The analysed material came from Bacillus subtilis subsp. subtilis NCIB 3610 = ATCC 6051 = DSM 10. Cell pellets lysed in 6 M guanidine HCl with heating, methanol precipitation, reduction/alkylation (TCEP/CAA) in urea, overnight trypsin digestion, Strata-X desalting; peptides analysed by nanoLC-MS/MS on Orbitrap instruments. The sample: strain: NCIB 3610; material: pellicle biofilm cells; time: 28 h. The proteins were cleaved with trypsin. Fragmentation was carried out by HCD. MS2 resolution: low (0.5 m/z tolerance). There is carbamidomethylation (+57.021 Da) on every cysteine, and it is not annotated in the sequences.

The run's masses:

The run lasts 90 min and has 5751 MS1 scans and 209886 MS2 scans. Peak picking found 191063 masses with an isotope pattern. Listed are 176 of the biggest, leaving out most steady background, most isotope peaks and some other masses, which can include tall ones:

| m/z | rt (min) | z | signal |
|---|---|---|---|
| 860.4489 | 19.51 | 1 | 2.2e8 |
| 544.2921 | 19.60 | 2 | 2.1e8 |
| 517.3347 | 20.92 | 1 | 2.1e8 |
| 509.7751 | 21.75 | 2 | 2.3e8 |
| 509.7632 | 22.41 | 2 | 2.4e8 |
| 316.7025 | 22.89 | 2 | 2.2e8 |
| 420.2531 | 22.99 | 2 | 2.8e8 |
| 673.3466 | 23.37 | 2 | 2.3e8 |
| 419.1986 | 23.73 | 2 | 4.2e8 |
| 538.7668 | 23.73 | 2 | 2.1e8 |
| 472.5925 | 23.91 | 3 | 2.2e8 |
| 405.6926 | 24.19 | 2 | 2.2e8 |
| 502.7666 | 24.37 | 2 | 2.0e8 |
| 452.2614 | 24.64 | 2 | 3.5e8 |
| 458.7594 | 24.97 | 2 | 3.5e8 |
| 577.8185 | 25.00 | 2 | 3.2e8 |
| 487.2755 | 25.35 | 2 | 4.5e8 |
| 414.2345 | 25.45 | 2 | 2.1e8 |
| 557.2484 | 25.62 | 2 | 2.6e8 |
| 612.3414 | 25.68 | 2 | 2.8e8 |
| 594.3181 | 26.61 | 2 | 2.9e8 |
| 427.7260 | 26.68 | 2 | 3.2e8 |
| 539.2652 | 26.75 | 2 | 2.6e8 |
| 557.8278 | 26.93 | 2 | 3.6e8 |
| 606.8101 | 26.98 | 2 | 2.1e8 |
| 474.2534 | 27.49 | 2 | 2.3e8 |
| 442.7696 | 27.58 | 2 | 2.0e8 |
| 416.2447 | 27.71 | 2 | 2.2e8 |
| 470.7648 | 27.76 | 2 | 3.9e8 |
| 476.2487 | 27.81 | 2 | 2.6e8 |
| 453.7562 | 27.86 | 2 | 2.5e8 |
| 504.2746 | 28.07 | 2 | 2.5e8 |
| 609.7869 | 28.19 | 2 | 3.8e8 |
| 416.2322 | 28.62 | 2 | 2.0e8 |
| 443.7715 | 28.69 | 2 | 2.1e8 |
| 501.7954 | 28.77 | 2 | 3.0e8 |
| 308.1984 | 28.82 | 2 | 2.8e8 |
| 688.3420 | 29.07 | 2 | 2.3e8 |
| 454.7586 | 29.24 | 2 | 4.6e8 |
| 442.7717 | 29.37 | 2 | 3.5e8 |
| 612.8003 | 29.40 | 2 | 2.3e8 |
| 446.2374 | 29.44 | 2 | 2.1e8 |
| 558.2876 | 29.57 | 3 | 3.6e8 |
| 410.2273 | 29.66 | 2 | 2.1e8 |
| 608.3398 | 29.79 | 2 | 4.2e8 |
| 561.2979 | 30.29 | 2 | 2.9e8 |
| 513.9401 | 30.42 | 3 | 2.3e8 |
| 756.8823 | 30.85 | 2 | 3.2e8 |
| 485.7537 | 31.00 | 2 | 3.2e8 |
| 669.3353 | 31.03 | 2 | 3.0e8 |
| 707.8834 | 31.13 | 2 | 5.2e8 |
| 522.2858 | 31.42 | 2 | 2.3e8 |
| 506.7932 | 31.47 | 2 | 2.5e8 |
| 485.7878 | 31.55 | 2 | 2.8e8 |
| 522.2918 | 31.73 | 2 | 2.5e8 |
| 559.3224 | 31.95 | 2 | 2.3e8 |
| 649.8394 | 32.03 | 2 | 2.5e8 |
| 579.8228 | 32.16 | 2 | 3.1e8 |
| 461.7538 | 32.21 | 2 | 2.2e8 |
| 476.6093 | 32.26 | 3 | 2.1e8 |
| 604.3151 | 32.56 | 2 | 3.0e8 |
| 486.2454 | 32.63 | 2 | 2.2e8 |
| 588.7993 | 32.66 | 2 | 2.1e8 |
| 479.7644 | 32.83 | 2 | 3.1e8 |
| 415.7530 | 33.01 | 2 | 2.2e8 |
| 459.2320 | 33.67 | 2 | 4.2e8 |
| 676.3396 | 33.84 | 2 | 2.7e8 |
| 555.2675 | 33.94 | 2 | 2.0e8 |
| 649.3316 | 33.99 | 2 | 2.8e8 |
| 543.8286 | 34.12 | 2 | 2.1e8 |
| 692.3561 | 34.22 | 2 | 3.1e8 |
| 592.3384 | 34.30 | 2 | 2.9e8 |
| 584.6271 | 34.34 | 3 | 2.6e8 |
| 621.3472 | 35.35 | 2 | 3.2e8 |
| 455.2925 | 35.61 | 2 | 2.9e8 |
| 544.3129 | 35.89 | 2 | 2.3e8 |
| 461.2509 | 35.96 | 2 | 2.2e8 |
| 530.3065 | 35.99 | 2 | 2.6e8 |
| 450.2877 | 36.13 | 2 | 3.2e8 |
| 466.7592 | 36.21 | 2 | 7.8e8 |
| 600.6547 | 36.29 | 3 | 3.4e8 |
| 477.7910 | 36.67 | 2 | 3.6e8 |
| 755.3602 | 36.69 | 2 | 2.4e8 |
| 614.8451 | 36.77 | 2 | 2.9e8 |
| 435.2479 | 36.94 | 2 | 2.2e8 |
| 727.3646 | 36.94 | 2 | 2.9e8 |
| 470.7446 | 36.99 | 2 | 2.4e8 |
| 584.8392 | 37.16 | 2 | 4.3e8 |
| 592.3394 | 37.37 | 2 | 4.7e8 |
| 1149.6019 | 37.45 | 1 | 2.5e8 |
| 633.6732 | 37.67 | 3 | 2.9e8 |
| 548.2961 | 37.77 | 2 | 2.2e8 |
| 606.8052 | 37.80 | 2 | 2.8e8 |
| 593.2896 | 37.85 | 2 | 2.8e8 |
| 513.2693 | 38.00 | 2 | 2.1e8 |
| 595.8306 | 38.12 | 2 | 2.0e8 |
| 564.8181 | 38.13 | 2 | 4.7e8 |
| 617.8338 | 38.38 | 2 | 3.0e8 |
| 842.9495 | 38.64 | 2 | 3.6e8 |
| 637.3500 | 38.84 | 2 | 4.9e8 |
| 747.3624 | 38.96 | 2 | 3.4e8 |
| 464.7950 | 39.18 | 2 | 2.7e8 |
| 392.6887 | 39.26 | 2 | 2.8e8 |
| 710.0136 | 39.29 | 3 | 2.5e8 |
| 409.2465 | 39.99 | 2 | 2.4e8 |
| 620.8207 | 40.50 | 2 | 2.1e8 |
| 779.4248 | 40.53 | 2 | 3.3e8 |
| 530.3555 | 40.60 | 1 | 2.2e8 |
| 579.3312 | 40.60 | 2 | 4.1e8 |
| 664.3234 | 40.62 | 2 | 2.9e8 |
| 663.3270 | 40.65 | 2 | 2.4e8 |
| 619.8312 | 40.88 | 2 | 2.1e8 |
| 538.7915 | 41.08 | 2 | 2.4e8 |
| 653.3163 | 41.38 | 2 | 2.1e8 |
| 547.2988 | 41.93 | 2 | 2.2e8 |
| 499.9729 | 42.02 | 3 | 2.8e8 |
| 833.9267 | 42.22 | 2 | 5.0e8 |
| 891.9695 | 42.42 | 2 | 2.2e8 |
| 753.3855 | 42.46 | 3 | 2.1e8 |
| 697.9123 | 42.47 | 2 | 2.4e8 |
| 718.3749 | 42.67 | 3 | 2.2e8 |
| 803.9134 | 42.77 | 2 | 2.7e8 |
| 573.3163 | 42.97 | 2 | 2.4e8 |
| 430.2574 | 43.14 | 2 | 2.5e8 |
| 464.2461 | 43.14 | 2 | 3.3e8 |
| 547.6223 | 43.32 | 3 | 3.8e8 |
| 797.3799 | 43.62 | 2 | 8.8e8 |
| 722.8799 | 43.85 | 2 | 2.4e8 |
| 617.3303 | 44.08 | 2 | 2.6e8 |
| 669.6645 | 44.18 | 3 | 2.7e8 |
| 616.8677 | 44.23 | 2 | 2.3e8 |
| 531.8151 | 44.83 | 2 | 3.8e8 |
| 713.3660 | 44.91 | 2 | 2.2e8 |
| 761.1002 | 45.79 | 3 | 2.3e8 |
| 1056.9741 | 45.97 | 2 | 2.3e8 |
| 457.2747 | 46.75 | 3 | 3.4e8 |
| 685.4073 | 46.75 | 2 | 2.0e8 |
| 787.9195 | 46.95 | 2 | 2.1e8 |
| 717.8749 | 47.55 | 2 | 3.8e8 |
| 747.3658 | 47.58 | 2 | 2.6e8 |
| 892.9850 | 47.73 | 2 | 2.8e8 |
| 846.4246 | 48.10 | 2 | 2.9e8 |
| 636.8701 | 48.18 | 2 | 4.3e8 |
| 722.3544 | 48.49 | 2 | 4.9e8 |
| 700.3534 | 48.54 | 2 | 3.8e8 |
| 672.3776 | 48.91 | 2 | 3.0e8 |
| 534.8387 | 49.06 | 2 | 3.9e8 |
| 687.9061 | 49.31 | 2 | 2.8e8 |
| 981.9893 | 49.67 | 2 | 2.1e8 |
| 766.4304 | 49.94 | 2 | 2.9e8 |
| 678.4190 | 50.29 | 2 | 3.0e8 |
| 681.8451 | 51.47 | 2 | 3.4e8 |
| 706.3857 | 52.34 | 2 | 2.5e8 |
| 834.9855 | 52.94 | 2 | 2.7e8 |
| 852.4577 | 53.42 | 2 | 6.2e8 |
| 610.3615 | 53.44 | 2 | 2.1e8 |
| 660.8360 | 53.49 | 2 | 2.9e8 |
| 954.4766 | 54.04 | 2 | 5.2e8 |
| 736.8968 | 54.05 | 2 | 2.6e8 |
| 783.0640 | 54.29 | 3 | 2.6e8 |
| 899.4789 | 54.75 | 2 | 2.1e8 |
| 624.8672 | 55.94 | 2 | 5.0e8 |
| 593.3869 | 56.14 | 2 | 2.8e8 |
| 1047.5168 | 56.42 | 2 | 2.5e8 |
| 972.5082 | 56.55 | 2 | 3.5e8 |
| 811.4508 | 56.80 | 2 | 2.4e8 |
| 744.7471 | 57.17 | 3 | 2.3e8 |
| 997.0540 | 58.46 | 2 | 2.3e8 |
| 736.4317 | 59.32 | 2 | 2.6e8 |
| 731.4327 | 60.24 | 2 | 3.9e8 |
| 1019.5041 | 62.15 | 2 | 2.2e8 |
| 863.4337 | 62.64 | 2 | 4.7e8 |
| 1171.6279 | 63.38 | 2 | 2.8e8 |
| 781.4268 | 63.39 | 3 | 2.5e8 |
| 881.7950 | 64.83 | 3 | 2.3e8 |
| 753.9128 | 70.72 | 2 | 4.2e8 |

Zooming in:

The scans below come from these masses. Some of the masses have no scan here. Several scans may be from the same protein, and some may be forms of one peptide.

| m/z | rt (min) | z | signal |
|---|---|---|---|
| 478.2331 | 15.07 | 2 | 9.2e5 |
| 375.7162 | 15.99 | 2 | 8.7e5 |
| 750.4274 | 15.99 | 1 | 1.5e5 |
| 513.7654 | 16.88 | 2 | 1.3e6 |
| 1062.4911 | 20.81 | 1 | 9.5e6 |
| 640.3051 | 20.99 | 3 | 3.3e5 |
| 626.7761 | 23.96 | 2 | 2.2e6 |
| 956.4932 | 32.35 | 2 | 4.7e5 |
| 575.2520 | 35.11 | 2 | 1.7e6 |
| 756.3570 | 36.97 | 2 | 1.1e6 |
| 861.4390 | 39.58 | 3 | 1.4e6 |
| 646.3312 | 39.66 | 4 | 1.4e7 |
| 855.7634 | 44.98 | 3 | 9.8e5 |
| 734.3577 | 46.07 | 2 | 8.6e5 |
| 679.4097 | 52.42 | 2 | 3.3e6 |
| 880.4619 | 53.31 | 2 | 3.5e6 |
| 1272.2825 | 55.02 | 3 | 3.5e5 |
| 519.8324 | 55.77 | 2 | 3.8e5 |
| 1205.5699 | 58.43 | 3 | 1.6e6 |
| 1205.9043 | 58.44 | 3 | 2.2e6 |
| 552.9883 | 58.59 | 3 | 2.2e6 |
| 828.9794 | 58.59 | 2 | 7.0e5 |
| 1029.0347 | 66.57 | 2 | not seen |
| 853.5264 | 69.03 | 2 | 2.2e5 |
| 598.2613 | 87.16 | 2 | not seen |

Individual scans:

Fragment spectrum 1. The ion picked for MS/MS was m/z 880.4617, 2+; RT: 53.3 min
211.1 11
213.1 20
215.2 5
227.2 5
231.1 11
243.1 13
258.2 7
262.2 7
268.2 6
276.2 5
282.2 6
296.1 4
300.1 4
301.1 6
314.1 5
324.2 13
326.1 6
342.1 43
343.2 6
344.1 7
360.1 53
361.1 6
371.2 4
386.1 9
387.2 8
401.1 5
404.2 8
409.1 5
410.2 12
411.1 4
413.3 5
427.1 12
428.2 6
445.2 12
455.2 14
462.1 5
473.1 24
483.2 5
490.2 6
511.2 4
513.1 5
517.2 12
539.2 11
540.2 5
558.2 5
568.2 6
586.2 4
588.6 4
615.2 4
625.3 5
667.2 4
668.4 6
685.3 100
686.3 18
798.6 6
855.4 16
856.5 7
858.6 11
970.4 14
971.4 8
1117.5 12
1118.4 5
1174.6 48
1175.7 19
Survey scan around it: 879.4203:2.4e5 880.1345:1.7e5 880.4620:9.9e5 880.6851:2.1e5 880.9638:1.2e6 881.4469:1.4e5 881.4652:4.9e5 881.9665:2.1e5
Identified fragments: 213.1 is b2-H2O, 231.1 is b2, 258.2 is y2-H2O, 276.2 is y2, 342.1 is b3-H2O, 360.1 is b3, 361.1 is b3 isotope, 386.1 is y3-H2O, 404.2 is y3, 445.2 is a4, 455.2 is b4-H2O, 473.1 is b4, 517.2 is y4, 558.2 is a5, 568.2 is b5-H2O, 586.2 is b5, 615.2 is a6, 625.3 is b6-H2O, 685.3 is y6, 686.3 is y6 isotope, 855.4 is y8, 856.5 is y8 isotope, 970.4 is y9, 971.4 is y9 isotope, 1117.5 is y10, 1118.4 is y10 isotope, 1174.6 is y11, 1175.7 is y11 isotope
First choice: ETEIIGFDGIPALQEK 99%

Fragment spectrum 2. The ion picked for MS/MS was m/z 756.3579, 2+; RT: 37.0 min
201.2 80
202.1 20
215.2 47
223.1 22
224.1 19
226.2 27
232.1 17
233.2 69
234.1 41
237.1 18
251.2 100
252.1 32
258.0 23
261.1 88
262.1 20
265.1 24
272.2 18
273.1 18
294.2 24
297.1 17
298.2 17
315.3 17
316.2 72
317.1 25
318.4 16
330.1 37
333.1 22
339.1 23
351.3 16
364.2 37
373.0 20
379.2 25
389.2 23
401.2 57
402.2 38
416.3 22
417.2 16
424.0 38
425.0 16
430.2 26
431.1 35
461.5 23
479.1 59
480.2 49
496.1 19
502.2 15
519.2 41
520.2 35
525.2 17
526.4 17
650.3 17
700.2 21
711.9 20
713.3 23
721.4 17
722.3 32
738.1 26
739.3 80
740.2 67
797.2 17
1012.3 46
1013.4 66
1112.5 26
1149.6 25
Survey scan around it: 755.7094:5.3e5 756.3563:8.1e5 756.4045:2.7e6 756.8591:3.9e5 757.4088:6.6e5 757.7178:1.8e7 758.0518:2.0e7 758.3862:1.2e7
Identified fragments: 201.2 is b2, 330.1 is b3, 389.2 is y3-NH3, 401.2 is b4, 650.3 is y5, 797.2 is y6, 1012.3 is y8
First choice: SIEAVSQFDEQMK 90%

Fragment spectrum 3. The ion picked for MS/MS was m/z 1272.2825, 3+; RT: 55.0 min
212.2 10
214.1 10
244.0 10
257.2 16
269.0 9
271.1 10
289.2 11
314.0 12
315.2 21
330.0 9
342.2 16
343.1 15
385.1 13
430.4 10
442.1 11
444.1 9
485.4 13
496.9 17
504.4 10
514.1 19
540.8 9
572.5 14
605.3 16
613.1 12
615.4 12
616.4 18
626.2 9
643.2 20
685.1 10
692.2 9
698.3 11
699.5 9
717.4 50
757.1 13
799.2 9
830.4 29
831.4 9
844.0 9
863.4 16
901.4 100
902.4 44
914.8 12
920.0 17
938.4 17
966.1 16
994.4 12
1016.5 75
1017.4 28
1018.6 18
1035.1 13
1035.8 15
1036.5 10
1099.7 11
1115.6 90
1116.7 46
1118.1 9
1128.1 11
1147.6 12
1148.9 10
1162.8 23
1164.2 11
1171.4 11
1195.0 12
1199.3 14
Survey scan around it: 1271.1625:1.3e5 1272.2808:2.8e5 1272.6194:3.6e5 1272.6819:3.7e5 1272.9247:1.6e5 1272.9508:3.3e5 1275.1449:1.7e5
Identified fragments: 257.2 is b3, 271.1 is y2-H2O, 289.2 is y2, 314.0 is b4, 385.1 is b5, 514.1 is b6, 616.4 is y5, 626.2 is b7-NH3, 643.2 is b7, 717.4 is y6, 830.4 is y7, 831.4 is y7 isotope, 863.4 is b15++, 901.4 is y8, 902.4 is y8 isotope, 914.8 is y17++, 994.4 is b18++, 1016.5 is y9, 1099.7 is b20++, 1115.6 is y10, 1116.7 is y10 isotope, 1128.1 is b21++, 1171.4 is b22++
First choice: AKGGAEENYDELRYEGFGPNGSMIIVDALTNNVNR picked at isotope +1 95%

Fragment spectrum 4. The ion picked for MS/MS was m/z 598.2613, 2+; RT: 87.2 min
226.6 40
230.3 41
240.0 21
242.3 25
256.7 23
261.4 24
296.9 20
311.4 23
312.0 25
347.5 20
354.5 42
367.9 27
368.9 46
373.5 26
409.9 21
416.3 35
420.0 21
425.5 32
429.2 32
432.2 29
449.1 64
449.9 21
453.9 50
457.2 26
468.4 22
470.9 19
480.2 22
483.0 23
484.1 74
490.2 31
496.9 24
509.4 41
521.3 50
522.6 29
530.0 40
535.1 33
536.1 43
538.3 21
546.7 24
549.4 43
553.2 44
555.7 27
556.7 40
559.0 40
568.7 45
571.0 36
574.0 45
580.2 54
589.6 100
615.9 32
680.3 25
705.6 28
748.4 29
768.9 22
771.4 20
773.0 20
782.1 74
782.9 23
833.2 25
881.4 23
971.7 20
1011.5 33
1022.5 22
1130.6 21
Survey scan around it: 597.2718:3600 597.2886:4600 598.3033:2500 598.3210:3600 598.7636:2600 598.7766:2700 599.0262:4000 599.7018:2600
Identified fragments: nothing assigned
First choice: no peptide assigned

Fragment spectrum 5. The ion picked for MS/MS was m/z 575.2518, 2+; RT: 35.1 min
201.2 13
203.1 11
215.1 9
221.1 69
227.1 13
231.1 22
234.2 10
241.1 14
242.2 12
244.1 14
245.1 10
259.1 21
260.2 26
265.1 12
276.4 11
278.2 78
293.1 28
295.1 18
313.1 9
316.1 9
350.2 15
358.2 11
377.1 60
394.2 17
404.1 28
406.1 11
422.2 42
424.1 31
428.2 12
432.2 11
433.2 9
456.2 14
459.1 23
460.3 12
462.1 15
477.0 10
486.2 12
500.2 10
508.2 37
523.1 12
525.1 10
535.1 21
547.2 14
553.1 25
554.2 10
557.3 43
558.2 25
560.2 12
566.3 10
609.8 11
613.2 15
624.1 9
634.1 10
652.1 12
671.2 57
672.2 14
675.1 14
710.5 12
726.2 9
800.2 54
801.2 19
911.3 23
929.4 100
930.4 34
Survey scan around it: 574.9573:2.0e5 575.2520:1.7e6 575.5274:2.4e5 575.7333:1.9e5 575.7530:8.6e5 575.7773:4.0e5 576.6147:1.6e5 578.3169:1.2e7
Identified fragments: 203.1 is b2-H2O, 221.1 is b2, 278.2 is y2, 350.2 is b3, 377.1 is y3, 508.2 is y4, 566.3 is parent-H2O++, 624.1 is b5-H2O, 671.2 is y5, 672.2 is y5 isotope, 800.2 is y6, 801.2 is y6 isotope, 911.3 is y7-H2O, 929.4 is y7, 930.4 is y7 isotope
First choice: GYEEYMVMK 99%

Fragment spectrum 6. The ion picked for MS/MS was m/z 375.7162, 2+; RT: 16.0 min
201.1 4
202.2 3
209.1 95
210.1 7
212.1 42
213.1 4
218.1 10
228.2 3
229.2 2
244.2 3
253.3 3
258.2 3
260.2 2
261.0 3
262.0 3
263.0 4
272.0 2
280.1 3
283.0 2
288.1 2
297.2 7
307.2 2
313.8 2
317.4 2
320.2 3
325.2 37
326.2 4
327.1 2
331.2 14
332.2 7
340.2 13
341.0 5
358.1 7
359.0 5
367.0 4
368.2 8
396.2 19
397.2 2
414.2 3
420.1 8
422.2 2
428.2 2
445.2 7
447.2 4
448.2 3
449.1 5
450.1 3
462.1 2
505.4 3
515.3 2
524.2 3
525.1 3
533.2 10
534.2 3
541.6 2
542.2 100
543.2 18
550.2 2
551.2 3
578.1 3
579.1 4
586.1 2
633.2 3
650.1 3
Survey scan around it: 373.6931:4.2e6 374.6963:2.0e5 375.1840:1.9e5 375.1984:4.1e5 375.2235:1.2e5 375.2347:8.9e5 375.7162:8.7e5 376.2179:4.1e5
Identified fragments: 201.1 is y2-NH3, 209.1 is b2, 218.1 is y2, 288.1 is b3-H2O, 331.2 is y3, 340.2 is y6++, 420.1 is b4, 445.2 is y4, 533.2 is b5, 534.2 is b5 isotope, 542.2 is y5, 543.2 is y5 isotope
First choice: AHPNIAK 99%

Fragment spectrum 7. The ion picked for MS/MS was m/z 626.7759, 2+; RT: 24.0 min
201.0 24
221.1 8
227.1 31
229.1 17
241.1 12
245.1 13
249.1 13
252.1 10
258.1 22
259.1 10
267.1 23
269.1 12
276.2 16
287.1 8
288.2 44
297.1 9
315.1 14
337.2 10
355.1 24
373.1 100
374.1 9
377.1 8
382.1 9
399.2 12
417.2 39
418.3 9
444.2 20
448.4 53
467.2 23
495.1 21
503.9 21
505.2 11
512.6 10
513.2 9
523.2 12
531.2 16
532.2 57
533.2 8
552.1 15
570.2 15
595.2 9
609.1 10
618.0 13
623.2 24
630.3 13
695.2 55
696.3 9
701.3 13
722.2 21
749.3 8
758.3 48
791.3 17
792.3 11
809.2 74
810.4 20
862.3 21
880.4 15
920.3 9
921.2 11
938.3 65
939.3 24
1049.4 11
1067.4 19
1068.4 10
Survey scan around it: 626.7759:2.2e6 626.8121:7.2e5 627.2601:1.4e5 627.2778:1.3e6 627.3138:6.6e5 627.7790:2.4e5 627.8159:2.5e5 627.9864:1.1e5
Identified fragments: 287.1 is a4, 288.2 is y2, 297.1 is b4-H2O, 315.1 is b4, 399.2 is y3-H2O, 417.2 is y3, 418.3 is y3 isotope, 444.2 is b5, 532.2 is y4, 533.2 is y4 isotope, 695.2 is y5, 696.3 is y5 isotope, 809.2 is y6, 810.4 is y6 isotope, 938.3 is y7, 939.3 is y7 isotope, 1049.4 is y8-H2O, 1067.4 is y8, 1068.4 is y8 isotope
First choice: GGAEENYDELR 99%

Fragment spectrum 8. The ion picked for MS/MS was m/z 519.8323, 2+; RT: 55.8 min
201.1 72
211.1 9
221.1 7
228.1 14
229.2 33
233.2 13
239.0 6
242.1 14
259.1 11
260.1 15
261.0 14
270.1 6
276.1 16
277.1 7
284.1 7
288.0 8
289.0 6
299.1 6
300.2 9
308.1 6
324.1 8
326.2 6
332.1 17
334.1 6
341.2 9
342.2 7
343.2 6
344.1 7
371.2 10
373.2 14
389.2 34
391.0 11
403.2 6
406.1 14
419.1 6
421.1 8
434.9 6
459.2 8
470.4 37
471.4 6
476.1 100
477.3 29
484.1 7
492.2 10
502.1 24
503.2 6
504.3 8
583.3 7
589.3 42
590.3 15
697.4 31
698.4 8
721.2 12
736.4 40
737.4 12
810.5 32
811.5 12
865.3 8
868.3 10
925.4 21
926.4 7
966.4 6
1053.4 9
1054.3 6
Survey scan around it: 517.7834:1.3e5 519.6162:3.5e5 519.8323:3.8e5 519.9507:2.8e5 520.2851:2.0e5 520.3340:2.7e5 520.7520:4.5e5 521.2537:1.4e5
Identified fragments: 201.1 is a2, 211.1 is b2-H2O, 229.2 is b2, 242.1 is y2-H2O, 260.1 is y2, 324.1 is b3-H2O, 373.2 is y3, 470.4 is y4, 471.4 is y4 isotope, 583.3 is y5, 697.4 is y6, 698.4 is y6 isotope, 810.5 is y7, 811.5 is y7 isotope
First choice: DLLNIPIIK 99%

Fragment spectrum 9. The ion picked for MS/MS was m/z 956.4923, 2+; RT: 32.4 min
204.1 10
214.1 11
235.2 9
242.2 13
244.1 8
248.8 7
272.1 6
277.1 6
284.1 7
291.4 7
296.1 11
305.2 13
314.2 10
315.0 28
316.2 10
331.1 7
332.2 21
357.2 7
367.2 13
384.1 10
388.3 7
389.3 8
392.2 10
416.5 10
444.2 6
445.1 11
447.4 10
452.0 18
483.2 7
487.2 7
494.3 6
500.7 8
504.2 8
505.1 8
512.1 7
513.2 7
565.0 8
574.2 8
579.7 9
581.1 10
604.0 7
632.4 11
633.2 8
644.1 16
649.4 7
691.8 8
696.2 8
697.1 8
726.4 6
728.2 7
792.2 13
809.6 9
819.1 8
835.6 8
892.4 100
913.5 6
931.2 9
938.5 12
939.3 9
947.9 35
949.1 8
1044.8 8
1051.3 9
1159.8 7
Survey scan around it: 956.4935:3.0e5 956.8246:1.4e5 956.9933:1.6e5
Identified fragments: 204.1 is y2, 214.1 is a2, 242.2 is b2, 296.1 is b3-NH3, 314.2 is y3-H2O, 332.2 is y3, 367.2 is b4-NH3, 384.1 is b4, 445.1 is y4, 494.3 is b5-H2O, 649.4 is b6, 835.6 is y15++, 892.4 is y16++, 947.9 is parent-NH3++
First choice: QLAAQHPDSINQYIQGK picked at isotope +1 95%

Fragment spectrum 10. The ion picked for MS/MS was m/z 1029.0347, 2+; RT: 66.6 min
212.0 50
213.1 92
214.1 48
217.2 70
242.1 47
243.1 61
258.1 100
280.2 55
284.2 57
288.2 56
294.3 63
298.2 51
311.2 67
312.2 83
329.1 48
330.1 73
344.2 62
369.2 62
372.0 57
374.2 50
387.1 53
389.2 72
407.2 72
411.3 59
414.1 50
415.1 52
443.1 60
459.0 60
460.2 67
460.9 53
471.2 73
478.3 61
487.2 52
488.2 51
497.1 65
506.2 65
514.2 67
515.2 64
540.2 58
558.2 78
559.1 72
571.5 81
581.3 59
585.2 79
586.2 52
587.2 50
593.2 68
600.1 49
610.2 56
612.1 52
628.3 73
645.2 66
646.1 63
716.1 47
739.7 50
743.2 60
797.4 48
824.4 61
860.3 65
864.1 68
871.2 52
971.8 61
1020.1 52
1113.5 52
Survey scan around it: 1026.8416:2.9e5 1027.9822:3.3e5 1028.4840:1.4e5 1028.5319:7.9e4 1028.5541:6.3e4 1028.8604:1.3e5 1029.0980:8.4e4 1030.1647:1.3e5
Identified fragments: nothing assigned
First choice: no reliable match

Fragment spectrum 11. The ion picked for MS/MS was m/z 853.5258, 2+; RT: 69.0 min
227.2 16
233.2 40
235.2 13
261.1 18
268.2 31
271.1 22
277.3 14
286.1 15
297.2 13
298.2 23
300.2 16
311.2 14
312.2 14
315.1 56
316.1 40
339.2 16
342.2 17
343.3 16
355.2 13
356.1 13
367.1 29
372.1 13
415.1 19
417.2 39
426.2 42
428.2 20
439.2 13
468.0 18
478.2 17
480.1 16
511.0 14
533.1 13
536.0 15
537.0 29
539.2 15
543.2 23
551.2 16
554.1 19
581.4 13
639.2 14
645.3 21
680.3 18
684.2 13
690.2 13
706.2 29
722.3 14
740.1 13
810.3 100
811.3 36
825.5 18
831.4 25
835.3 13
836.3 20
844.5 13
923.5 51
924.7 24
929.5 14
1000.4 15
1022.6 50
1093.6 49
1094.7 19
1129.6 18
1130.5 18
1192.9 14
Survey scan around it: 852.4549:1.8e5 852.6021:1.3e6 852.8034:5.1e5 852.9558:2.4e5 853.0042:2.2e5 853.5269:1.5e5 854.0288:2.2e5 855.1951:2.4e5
Identified fragments: 271.1 is y2-NH3, 417.2 is b4, 645.3 is y13++, 810.3 is y8, 811.3 is y8 isotope, 844.5 is parent-H2O++, 923.5 is y9, 924.7 is y9 isotope, 1022.6 is y10, 1093.6 is y11, 1094.7 is y11 isotope, 1192.9 is y12
First choice: ALMTPVAVLPAAGLLLR 90%

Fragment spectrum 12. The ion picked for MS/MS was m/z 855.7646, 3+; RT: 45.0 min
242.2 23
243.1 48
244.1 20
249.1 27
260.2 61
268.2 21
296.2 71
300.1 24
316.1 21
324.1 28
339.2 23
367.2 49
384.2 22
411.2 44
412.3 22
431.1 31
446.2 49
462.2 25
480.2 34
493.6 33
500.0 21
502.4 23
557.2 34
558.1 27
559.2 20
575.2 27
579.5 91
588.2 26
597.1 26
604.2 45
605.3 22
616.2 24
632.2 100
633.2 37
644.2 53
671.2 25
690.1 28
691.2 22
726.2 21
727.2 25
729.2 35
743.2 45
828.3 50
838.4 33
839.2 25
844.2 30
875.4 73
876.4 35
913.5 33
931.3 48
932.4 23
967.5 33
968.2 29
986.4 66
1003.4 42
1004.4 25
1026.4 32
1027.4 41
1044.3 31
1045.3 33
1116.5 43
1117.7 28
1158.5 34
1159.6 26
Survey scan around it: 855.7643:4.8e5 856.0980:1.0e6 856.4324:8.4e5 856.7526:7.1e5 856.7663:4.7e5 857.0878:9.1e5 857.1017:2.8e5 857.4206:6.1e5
Identified fragments: 242.2 is y2-H2O, 260.2 is y2, 268.2 is a3, 296.2 is b3, 339.2 is a4, 367.2 is b4, 446.2 is y3, 575.2 is y4, 632.2 is b6, 633.2 is b6 isotope, 644.2 is b12++, 729.2 is b7, 844.2 is b8, 875.4 is y7, 876.4 is y7 isotope, 931.3 is b9, 932.4 is b9 isotope, 967.5 is y16++, 1003.4 is y8, 1004.4 is y8 isotope, 1026.4 is b10-H2O, 1044.3 is b10, 1116.5 is y9, 1158.5 is b11, 1159.6 is b11 isotope
First choice: (pyro)-QLAAQHPDSINQYIQGKDEWIK 99%

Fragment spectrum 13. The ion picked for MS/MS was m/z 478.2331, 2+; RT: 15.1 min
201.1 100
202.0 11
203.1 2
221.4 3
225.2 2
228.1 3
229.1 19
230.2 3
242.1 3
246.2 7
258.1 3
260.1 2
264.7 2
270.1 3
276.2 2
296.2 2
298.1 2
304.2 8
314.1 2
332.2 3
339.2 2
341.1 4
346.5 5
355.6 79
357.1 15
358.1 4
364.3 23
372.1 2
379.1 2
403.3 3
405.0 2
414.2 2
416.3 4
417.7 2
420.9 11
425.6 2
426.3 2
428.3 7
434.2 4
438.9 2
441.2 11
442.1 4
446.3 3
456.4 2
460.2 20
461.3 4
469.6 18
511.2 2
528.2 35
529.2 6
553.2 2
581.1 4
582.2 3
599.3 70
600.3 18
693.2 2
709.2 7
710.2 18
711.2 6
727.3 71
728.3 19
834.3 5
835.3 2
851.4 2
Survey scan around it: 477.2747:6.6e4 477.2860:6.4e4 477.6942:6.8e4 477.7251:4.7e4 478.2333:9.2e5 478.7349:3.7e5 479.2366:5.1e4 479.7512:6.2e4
Identified fragments: 201.1 is a2, 229.1 is b2, 304.2 is y2, 339.2 is b3-H2O, 357.1 is b3, 358.1 is b3 isotope, 364.3 is y6++, 420.9 is y7++, 428.3 is b4, 441.2 is y3, 442.1 is y3 isotope, 528.2 is y4, 529.2 is y4 isotope, 599.3 is y5, 600.3 is y5 isotope, 709.2 is y6-H2O, 710.2 is y6-NH3, 711.2 is y6-NH3 isotope, 727.3 is y6, 728.3 is y6 isotope
First choice: DIQASHER 99%

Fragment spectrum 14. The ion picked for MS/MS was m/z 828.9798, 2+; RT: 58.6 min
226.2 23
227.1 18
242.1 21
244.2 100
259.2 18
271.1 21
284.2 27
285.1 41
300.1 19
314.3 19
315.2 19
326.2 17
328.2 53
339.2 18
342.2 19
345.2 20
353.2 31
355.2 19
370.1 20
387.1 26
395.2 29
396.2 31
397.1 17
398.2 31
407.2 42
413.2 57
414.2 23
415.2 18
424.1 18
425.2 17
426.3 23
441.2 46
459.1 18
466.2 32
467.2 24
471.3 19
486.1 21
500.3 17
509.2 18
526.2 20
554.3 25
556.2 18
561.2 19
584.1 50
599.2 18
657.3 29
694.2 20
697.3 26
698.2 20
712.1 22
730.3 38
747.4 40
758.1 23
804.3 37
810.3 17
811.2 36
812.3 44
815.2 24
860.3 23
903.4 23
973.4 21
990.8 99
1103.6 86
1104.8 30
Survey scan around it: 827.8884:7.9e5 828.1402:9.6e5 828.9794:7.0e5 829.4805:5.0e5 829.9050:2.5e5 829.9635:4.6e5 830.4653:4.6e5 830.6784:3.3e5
Identified fragments: 226.2 is y2-H2O, 244.2 is y2, 271.1 is b3, 300.1 is a4, 328.2 is b4, 407.2 is y3, 413.2 is a5, 424.1 is b5-NH3, 441.2 is b5, 554.3 is b6, 657.3 is y5, 758.1 is y13++, 804.3 is y6, 903.4 is y7, 973.4 is y8-NH3, 1103.6 is y9, 1104.8 is y9 isotope
First choice: AAQGLLLSVFHLYPK 99%

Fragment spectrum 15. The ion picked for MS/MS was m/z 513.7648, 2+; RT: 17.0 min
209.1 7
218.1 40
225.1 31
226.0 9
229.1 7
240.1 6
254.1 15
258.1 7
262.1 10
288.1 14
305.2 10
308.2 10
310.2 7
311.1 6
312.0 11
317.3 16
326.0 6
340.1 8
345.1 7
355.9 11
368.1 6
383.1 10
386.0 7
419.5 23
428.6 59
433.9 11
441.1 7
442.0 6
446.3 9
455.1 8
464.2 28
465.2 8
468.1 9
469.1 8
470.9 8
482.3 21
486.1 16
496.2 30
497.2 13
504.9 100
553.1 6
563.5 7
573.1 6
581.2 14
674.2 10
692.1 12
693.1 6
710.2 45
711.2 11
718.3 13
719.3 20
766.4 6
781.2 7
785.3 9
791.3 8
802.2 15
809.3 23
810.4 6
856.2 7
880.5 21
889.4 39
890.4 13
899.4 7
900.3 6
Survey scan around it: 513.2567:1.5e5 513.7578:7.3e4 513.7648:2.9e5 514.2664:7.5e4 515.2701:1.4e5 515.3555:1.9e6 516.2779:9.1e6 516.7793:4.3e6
Identified fragments: 218.1 is y2, 225.1 is b2, 317.3 is y3, 446.3 is y4, 464.2 is b4-H2O, 482.3 is b4, 504.9 is parent-H2O++, 581.2 is b5, 674.2 is y6, 710.2 is b6, 711.2 is b6 isotope, 785.3 is y7-NH3, 791.3 is b7-H2O, 802.2 is y7, 809.3 is b7, 810.4 is b7 isotope, 880.5 is b8, 889.4 is y8, 890.4 is y8 isotope
First choice: HSQEVEVAK 99%

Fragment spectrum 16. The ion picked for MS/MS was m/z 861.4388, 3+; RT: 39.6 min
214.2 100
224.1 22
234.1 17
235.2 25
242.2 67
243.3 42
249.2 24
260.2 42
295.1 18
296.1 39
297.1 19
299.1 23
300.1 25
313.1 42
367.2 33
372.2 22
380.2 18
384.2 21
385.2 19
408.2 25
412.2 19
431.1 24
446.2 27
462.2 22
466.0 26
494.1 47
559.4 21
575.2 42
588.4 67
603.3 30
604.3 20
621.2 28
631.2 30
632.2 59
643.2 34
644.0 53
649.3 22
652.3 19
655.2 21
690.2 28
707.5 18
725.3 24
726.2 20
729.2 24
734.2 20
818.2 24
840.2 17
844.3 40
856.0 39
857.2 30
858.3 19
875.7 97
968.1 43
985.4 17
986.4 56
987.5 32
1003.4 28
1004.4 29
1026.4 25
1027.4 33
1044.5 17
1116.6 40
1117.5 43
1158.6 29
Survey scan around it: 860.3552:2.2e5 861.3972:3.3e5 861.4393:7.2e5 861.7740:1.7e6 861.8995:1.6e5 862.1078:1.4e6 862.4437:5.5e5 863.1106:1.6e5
Relative to scan 12, the neutral mass is about 17.02 Da heavier. Shared peaks include that scan's y2, y3, y4, y8 and y9. Moved by the same mass, divided by the ion's charge: that scan's b3 to 313.1, b4 to 384.2, b6 to 649.3, b12++ to 652.3.
Identified fragments: 214.2 is a2, 224.1 is b2-H2O, 242.2 is b2, 260.2 is y2, 296.1 is b3-NH3, 313.1 is b3, 367.2 is b4-NH3, 384.2 is b4, 431.1 is b8++, 446.2 is y3, 575.2 is y4, 588.4 is b11++, 649.3 is b6, 652.3 is b12++, 690.2 is y5, 818.2 is y13++, 1003.4 is y8, 1004.4 is b18++, 1044.5 is b10-NH3, 1116.6 is y9, 1158.6 is b11-NH3
First choice: QLAAQHPDSINQYIQGKDEWIK 99%

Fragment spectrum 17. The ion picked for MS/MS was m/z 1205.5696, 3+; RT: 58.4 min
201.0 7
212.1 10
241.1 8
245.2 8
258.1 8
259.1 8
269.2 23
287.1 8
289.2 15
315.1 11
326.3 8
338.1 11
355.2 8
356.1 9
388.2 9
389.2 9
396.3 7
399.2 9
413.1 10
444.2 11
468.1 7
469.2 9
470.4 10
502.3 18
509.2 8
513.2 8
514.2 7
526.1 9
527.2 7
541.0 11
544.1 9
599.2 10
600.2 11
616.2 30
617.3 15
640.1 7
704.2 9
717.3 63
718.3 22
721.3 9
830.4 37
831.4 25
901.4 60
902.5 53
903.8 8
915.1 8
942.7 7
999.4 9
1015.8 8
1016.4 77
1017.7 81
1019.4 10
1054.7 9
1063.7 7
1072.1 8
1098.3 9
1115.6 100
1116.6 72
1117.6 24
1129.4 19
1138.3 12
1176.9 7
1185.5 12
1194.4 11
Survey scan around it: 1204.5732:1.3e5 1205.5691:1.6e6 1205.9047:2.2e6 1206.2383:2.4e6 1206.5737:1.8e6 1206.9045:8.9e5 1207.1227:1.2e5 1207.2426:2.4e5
Identified fragments: 287.1 is a4, 289.2 is y2, 315.1 is b4, 388.2 is y3, 444.2 is b5, 502.3 is y4, 599.2 is y5-NH3, 616.2 is y5, 617.3 is y5 isotope, 704.2 is b7-NH3, 717.3 is y6, 718.3 is y6 isotope, 721.3 is b7, 830.4 is y7, 831.4 is y7 isotope, 901.4 is y8, 999.4 is y9-NH3, 1016.4 is y9 or y19++, 1019.4 is b19-H2O++, 1072.1 is b20++, 1115.6 is y10, 1116.6 is y10 isotope
First choice: GGAEENYDELRYEGFGPNGSMIIVDALTNNVNR 99%

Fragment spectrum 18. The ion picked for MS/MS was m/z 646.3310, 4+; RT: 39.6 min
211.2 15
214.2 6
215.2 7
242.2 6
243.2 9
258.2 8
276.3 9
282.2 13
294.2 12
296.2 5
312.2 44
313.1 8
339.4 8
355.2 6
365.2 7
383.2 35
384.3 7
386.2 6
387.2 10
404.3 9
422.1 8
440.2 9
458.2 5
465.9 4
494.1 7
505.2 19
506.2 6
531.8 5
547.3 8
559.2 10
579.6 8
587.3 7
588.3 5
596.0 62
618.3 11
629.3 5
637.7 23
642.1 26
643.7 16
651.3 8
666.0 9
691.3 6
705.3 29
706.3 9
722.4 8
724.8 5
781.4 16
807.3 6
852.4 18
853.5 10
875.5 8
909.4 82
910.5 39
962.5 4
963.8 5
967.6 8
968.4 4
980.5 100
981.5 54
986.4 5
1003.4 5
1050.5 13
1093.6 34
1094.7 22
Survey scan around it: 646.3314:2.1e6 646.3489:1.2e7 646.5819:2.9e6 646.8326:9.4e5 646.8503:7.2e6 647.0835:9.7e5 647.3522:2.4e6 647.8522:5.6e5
Compared with scan 12, this peptide measures about 17.02 Da heavier. The peaks in common include that scan's y7, y8 and y16++.
Identified fragments: 214.2 is a2, 243.2 is y2-NH3, 296.2 is b3-NH3, 642.1 is parent-H2O++++, 781.4 is b14-H2O++ or y20+++, 875.5 is y7, 967.6 is y16++, 986.4 is y8-NH3, 1003.4 is y8
First choice: QLAAQHPDSINQYIQGKDEWIK 90%

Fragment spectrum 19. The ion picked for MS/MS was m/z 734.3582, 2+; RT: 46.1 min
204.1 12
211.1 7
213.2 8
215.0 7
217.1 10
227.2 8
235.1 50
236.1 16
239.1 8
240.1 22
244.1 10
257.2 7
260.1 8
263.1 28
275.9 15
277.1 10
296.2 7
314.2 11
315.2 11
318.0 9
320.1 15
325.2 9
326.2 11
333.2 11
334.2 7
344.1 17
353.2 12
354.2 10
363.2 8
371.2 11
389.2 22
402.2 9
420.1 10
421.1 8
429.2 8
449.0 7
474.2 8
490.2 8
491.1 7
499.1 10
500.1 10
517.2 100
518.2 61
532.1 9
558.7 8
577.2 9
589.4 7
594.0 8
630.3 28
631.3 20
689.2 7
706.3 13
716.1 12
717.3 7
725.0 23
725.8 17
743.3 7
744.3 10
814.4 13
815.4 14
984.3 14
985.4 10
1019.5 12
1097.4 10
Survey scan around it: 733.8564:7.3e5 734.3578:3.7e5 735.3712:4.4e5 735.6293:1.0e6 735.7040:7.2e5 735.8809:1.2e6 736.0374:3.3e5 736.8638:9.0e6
Identified fragments: 204.1 is y2, 235.1 is a2, 263.1 is b2, 320.1 is b3, 333.2 is y3, 363.2 is y7-H2O++, 402.2 is y4-H2O, 420.1 is y4, 449.0 is b4, 517.2 is y5, 630.3 is y6, 706.3 is b7-H2O, 725.0 is parent-H2O++, 743.3 is y7, 814.4 is y8, 1019.5 is a10
First choice: MMGEGFAIIPSEGK picked at isotope +1 99%

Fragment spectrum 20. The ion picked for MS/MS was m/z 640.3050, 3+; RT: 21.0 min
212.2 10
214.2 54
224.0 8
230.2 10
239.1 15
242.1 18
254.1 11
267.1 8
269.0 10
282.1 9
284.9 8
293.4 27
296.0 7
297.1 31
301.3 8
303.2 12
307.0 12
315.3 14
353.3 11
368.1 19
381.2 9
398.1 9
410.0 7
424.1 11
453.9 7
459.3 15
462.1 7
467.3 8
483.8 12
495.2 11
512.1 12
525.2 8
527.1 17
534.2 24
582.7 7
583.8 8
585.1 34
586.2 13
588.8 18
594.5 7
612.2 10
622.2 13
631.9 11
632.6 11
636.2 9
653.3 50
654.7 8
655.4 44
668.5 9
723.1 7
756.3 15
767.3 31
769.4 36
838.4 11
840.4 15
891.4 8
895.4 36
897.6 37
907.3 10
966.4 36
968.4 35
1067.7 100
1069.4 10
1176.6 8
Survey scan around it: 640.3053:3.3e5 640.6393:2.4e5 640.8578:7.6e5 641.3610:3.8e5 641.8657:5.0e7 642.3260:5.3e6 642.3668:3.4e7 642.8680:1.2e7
Identified fragments: 239.1 is b2, 453.9 is b7++, 585.1 is y5, 586.2 is y5 isotope, 588.8 is y10++, 612.2 is b5, 654.7 is y11++, 723.1 is y12++, 756.3 is y7, 1176.6 is y10
First choice: THHVHMYEQGNPAIER 90%

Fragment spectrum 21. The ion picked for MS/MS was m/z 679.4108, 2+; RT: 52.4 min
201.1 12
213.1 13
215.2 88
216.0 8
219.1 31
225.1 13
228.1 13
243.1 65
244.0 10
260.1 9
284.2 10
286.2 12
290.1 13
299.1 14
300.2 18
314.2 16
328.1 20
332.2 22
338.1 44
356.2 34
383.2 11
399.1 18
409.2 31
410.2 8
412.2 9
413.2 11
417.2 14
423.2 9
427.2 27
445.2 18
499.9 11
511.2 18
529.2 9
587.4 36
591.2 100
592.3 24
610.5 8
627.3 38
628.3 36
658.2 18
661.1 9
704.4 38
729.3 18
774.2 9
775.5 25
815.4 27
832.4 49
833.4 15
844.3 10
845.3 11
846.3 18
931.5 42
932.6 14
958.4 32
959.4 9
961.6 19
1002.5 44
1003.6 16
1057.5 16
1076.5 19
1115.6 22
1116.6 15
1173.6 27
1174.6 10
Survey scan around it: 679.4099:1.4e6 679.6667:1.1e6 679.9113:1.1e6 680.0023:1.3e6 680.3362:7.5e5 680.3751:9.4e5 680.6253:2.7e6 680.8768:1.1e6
Identified fragments: 215.2 is a2, 225.1 is b2-H2O, 243.1 is b2, 260.1 is y2, 328.1 is a3, 338.1 is b3-H2O, 356.2 is b3, 399.1 is a4, 409.2 is b4-H2O, 410.2 is b4-H2O isotope, 423.2 is y3, 427.2 is b4, 591.2 is y5, 592.3 is y5 isotope, 704.4 is y6, 815.4 is y7-NH3, 832.4 is y7, 833.4 is y7 isotope, 931.5 is y8, 932.6 is y8 isotope, 1002.5 is y9, 1003.6 is y9 isotope, 1115.6 is y10, 1116.6 is y10 isotope
First choice: EILAVQIPAYIK 99%

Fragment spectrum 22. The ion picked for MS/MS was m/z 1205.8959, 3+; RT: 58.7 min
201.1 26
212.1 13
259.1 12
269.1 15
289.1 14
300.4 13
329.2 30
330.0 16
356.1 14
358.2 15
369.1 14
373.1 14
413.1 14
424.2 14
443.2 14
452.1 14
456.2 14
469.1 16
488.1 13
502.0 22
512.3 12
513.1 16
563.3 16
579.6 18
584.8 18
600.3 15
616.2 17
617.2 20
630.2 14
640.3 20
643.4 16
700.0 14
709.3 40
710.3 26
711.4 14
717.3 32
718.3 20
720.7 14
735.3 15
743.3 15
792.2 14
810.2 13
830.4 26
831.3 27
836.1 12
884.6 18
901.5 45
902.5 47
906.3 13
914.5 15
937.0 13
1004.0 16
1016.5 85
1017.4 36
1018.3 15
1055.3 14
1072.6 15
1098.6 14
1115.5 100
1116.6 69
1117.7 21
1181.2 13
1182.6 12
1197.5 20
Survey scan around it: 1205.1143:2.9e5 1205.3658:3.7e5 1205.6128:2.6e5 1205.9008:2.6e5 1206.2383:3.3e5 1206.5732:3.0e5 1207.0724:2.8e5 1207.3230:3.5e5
Compared with scan 17, this peptide measures about 0.98 Da heavier. Recurring here: scan 17's b20++, y2, y5, y6, y7, y8 and y10.
Identified fragments: 289.1 is y2, 616.2 is y5, 717.3 is y6, 830.4 is y7, 901.5 is y8, 1016.5 is y9, 1017.4 is y9 isotope, 1072.6 is b20++, 1115.5 is y10, 1116.6 is y10 isotope
First choice: GGAEENYDELRYEGFGPN(deam)GSMIIVDALTNNVNR 65%; GGAEEN(deam)YDELRYEGFGPNGSMIIVDALTNNVNR 10%; GGAEENYDELRYEGFGPNGSMIIVDALTN(deam)NVNR 5%; something unlisted 20%
The site of the modification is ambiguous.

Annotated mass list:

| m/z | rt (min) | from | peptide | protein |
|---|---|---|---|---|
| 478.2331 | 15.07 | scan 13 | DIQASHER | yqkA |
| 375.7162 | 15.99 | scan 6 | AHPNIAK | yqkA |
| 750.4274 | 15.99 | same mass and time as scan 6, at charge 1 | AHPNIAK | yqkA |
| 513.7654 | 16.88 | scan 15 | HSQEVEVAK | queC |
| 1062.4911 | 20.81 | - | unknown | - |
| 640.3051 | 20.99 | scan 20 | THHVHMYEQGNPAIER | yqkA |
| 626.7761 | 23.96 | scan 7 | GGAEENYDELR | yeeI |
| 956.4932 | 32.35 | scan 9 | QLAAQHPDSINQYIQGK picked at isotope +1 | yqkA |
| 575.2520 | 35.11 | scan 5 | GYEEYMVMK | queC |
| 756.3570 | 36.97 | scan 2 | SIEAVSQFDEQMK | yqkA |
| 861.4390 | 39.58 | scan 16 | QLAAQHPDSINQYIQGKDEWIK | yqkA |
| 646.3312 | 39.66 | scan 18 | QLAAQHPDSINQYIQGKDEWIK | yqkA |
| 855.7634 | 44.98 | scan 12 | (pyro)-QLAAQHPDSINQYIQGKDEWIK | yqkA |
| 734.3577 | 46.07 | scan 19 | MMGEGFAIIPSEGK picked at isotope +1 | gamP |
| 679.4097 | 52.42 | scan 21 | EILAVQIPAYIK | yqkA |
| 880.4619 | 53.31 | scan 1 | ETEIIGFDGIPALQEK | yqkA |
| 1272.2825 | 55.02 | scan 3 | AKGGAEENYDELRYEGFGPNGSMIIVDALTNNVNR picked at isotope +1 | yeeI |
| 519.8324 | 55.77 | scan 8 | DLLNIPIIK | gamP |
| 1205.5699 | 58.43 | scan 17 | GGAEENYDELRYEGFGPNGSMIIVDALTNNVNR | yeeI |
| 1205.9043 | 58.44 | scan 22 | GGAEENYDELRYEGFGPN(deam)GSMIIVDALTNNVNR (uncertain) | yeeI, if the peptide is right |
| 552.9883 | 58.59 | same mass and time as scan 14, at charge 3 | AAQGLLLSVFHLYPK | yqkA |
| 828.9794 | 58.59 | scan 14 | AAQGLLLSVFHLYPK | yqkA |
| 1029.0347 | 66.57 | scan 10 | unknown | - |
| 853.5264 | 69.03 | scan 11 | ALMTPVAVLPAAGLLLR | gamP |
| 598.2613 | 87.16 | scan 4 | unknown | - |

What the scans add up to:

- Scans 1, 2, 6, 9, 12, 13, 14, 16, 18, 20 and 21: 9 peptides of UPF0157 protein YqkA (yqkA, P54564). These scans cover residues 15-42, 45-52, 137-151, 210-222, 248-263, 273-279 and 287-308 of its 343 residues.
- Scans 3, 7 and 17: 3 peptides of Probable transcriptional regulatory protein YeeI (yeeI, O31509). These scans cover residues 71-105 of its 239 residues. Scan 22 may belong here too.
- Scans 5 and 15: 2 peptides of 7-cyano-7-deazaguanine synthase (queC, O31675). These scans cover residues 41-49 and 207-215 of its 219 residues.
- Scans 8, 11 and 19: 3 peptides of PTS system glucosamine-specific EIICBA component (gamP, P39816). These scans cover residues 15-31, 36-44 and 522-535 of its 631 residues.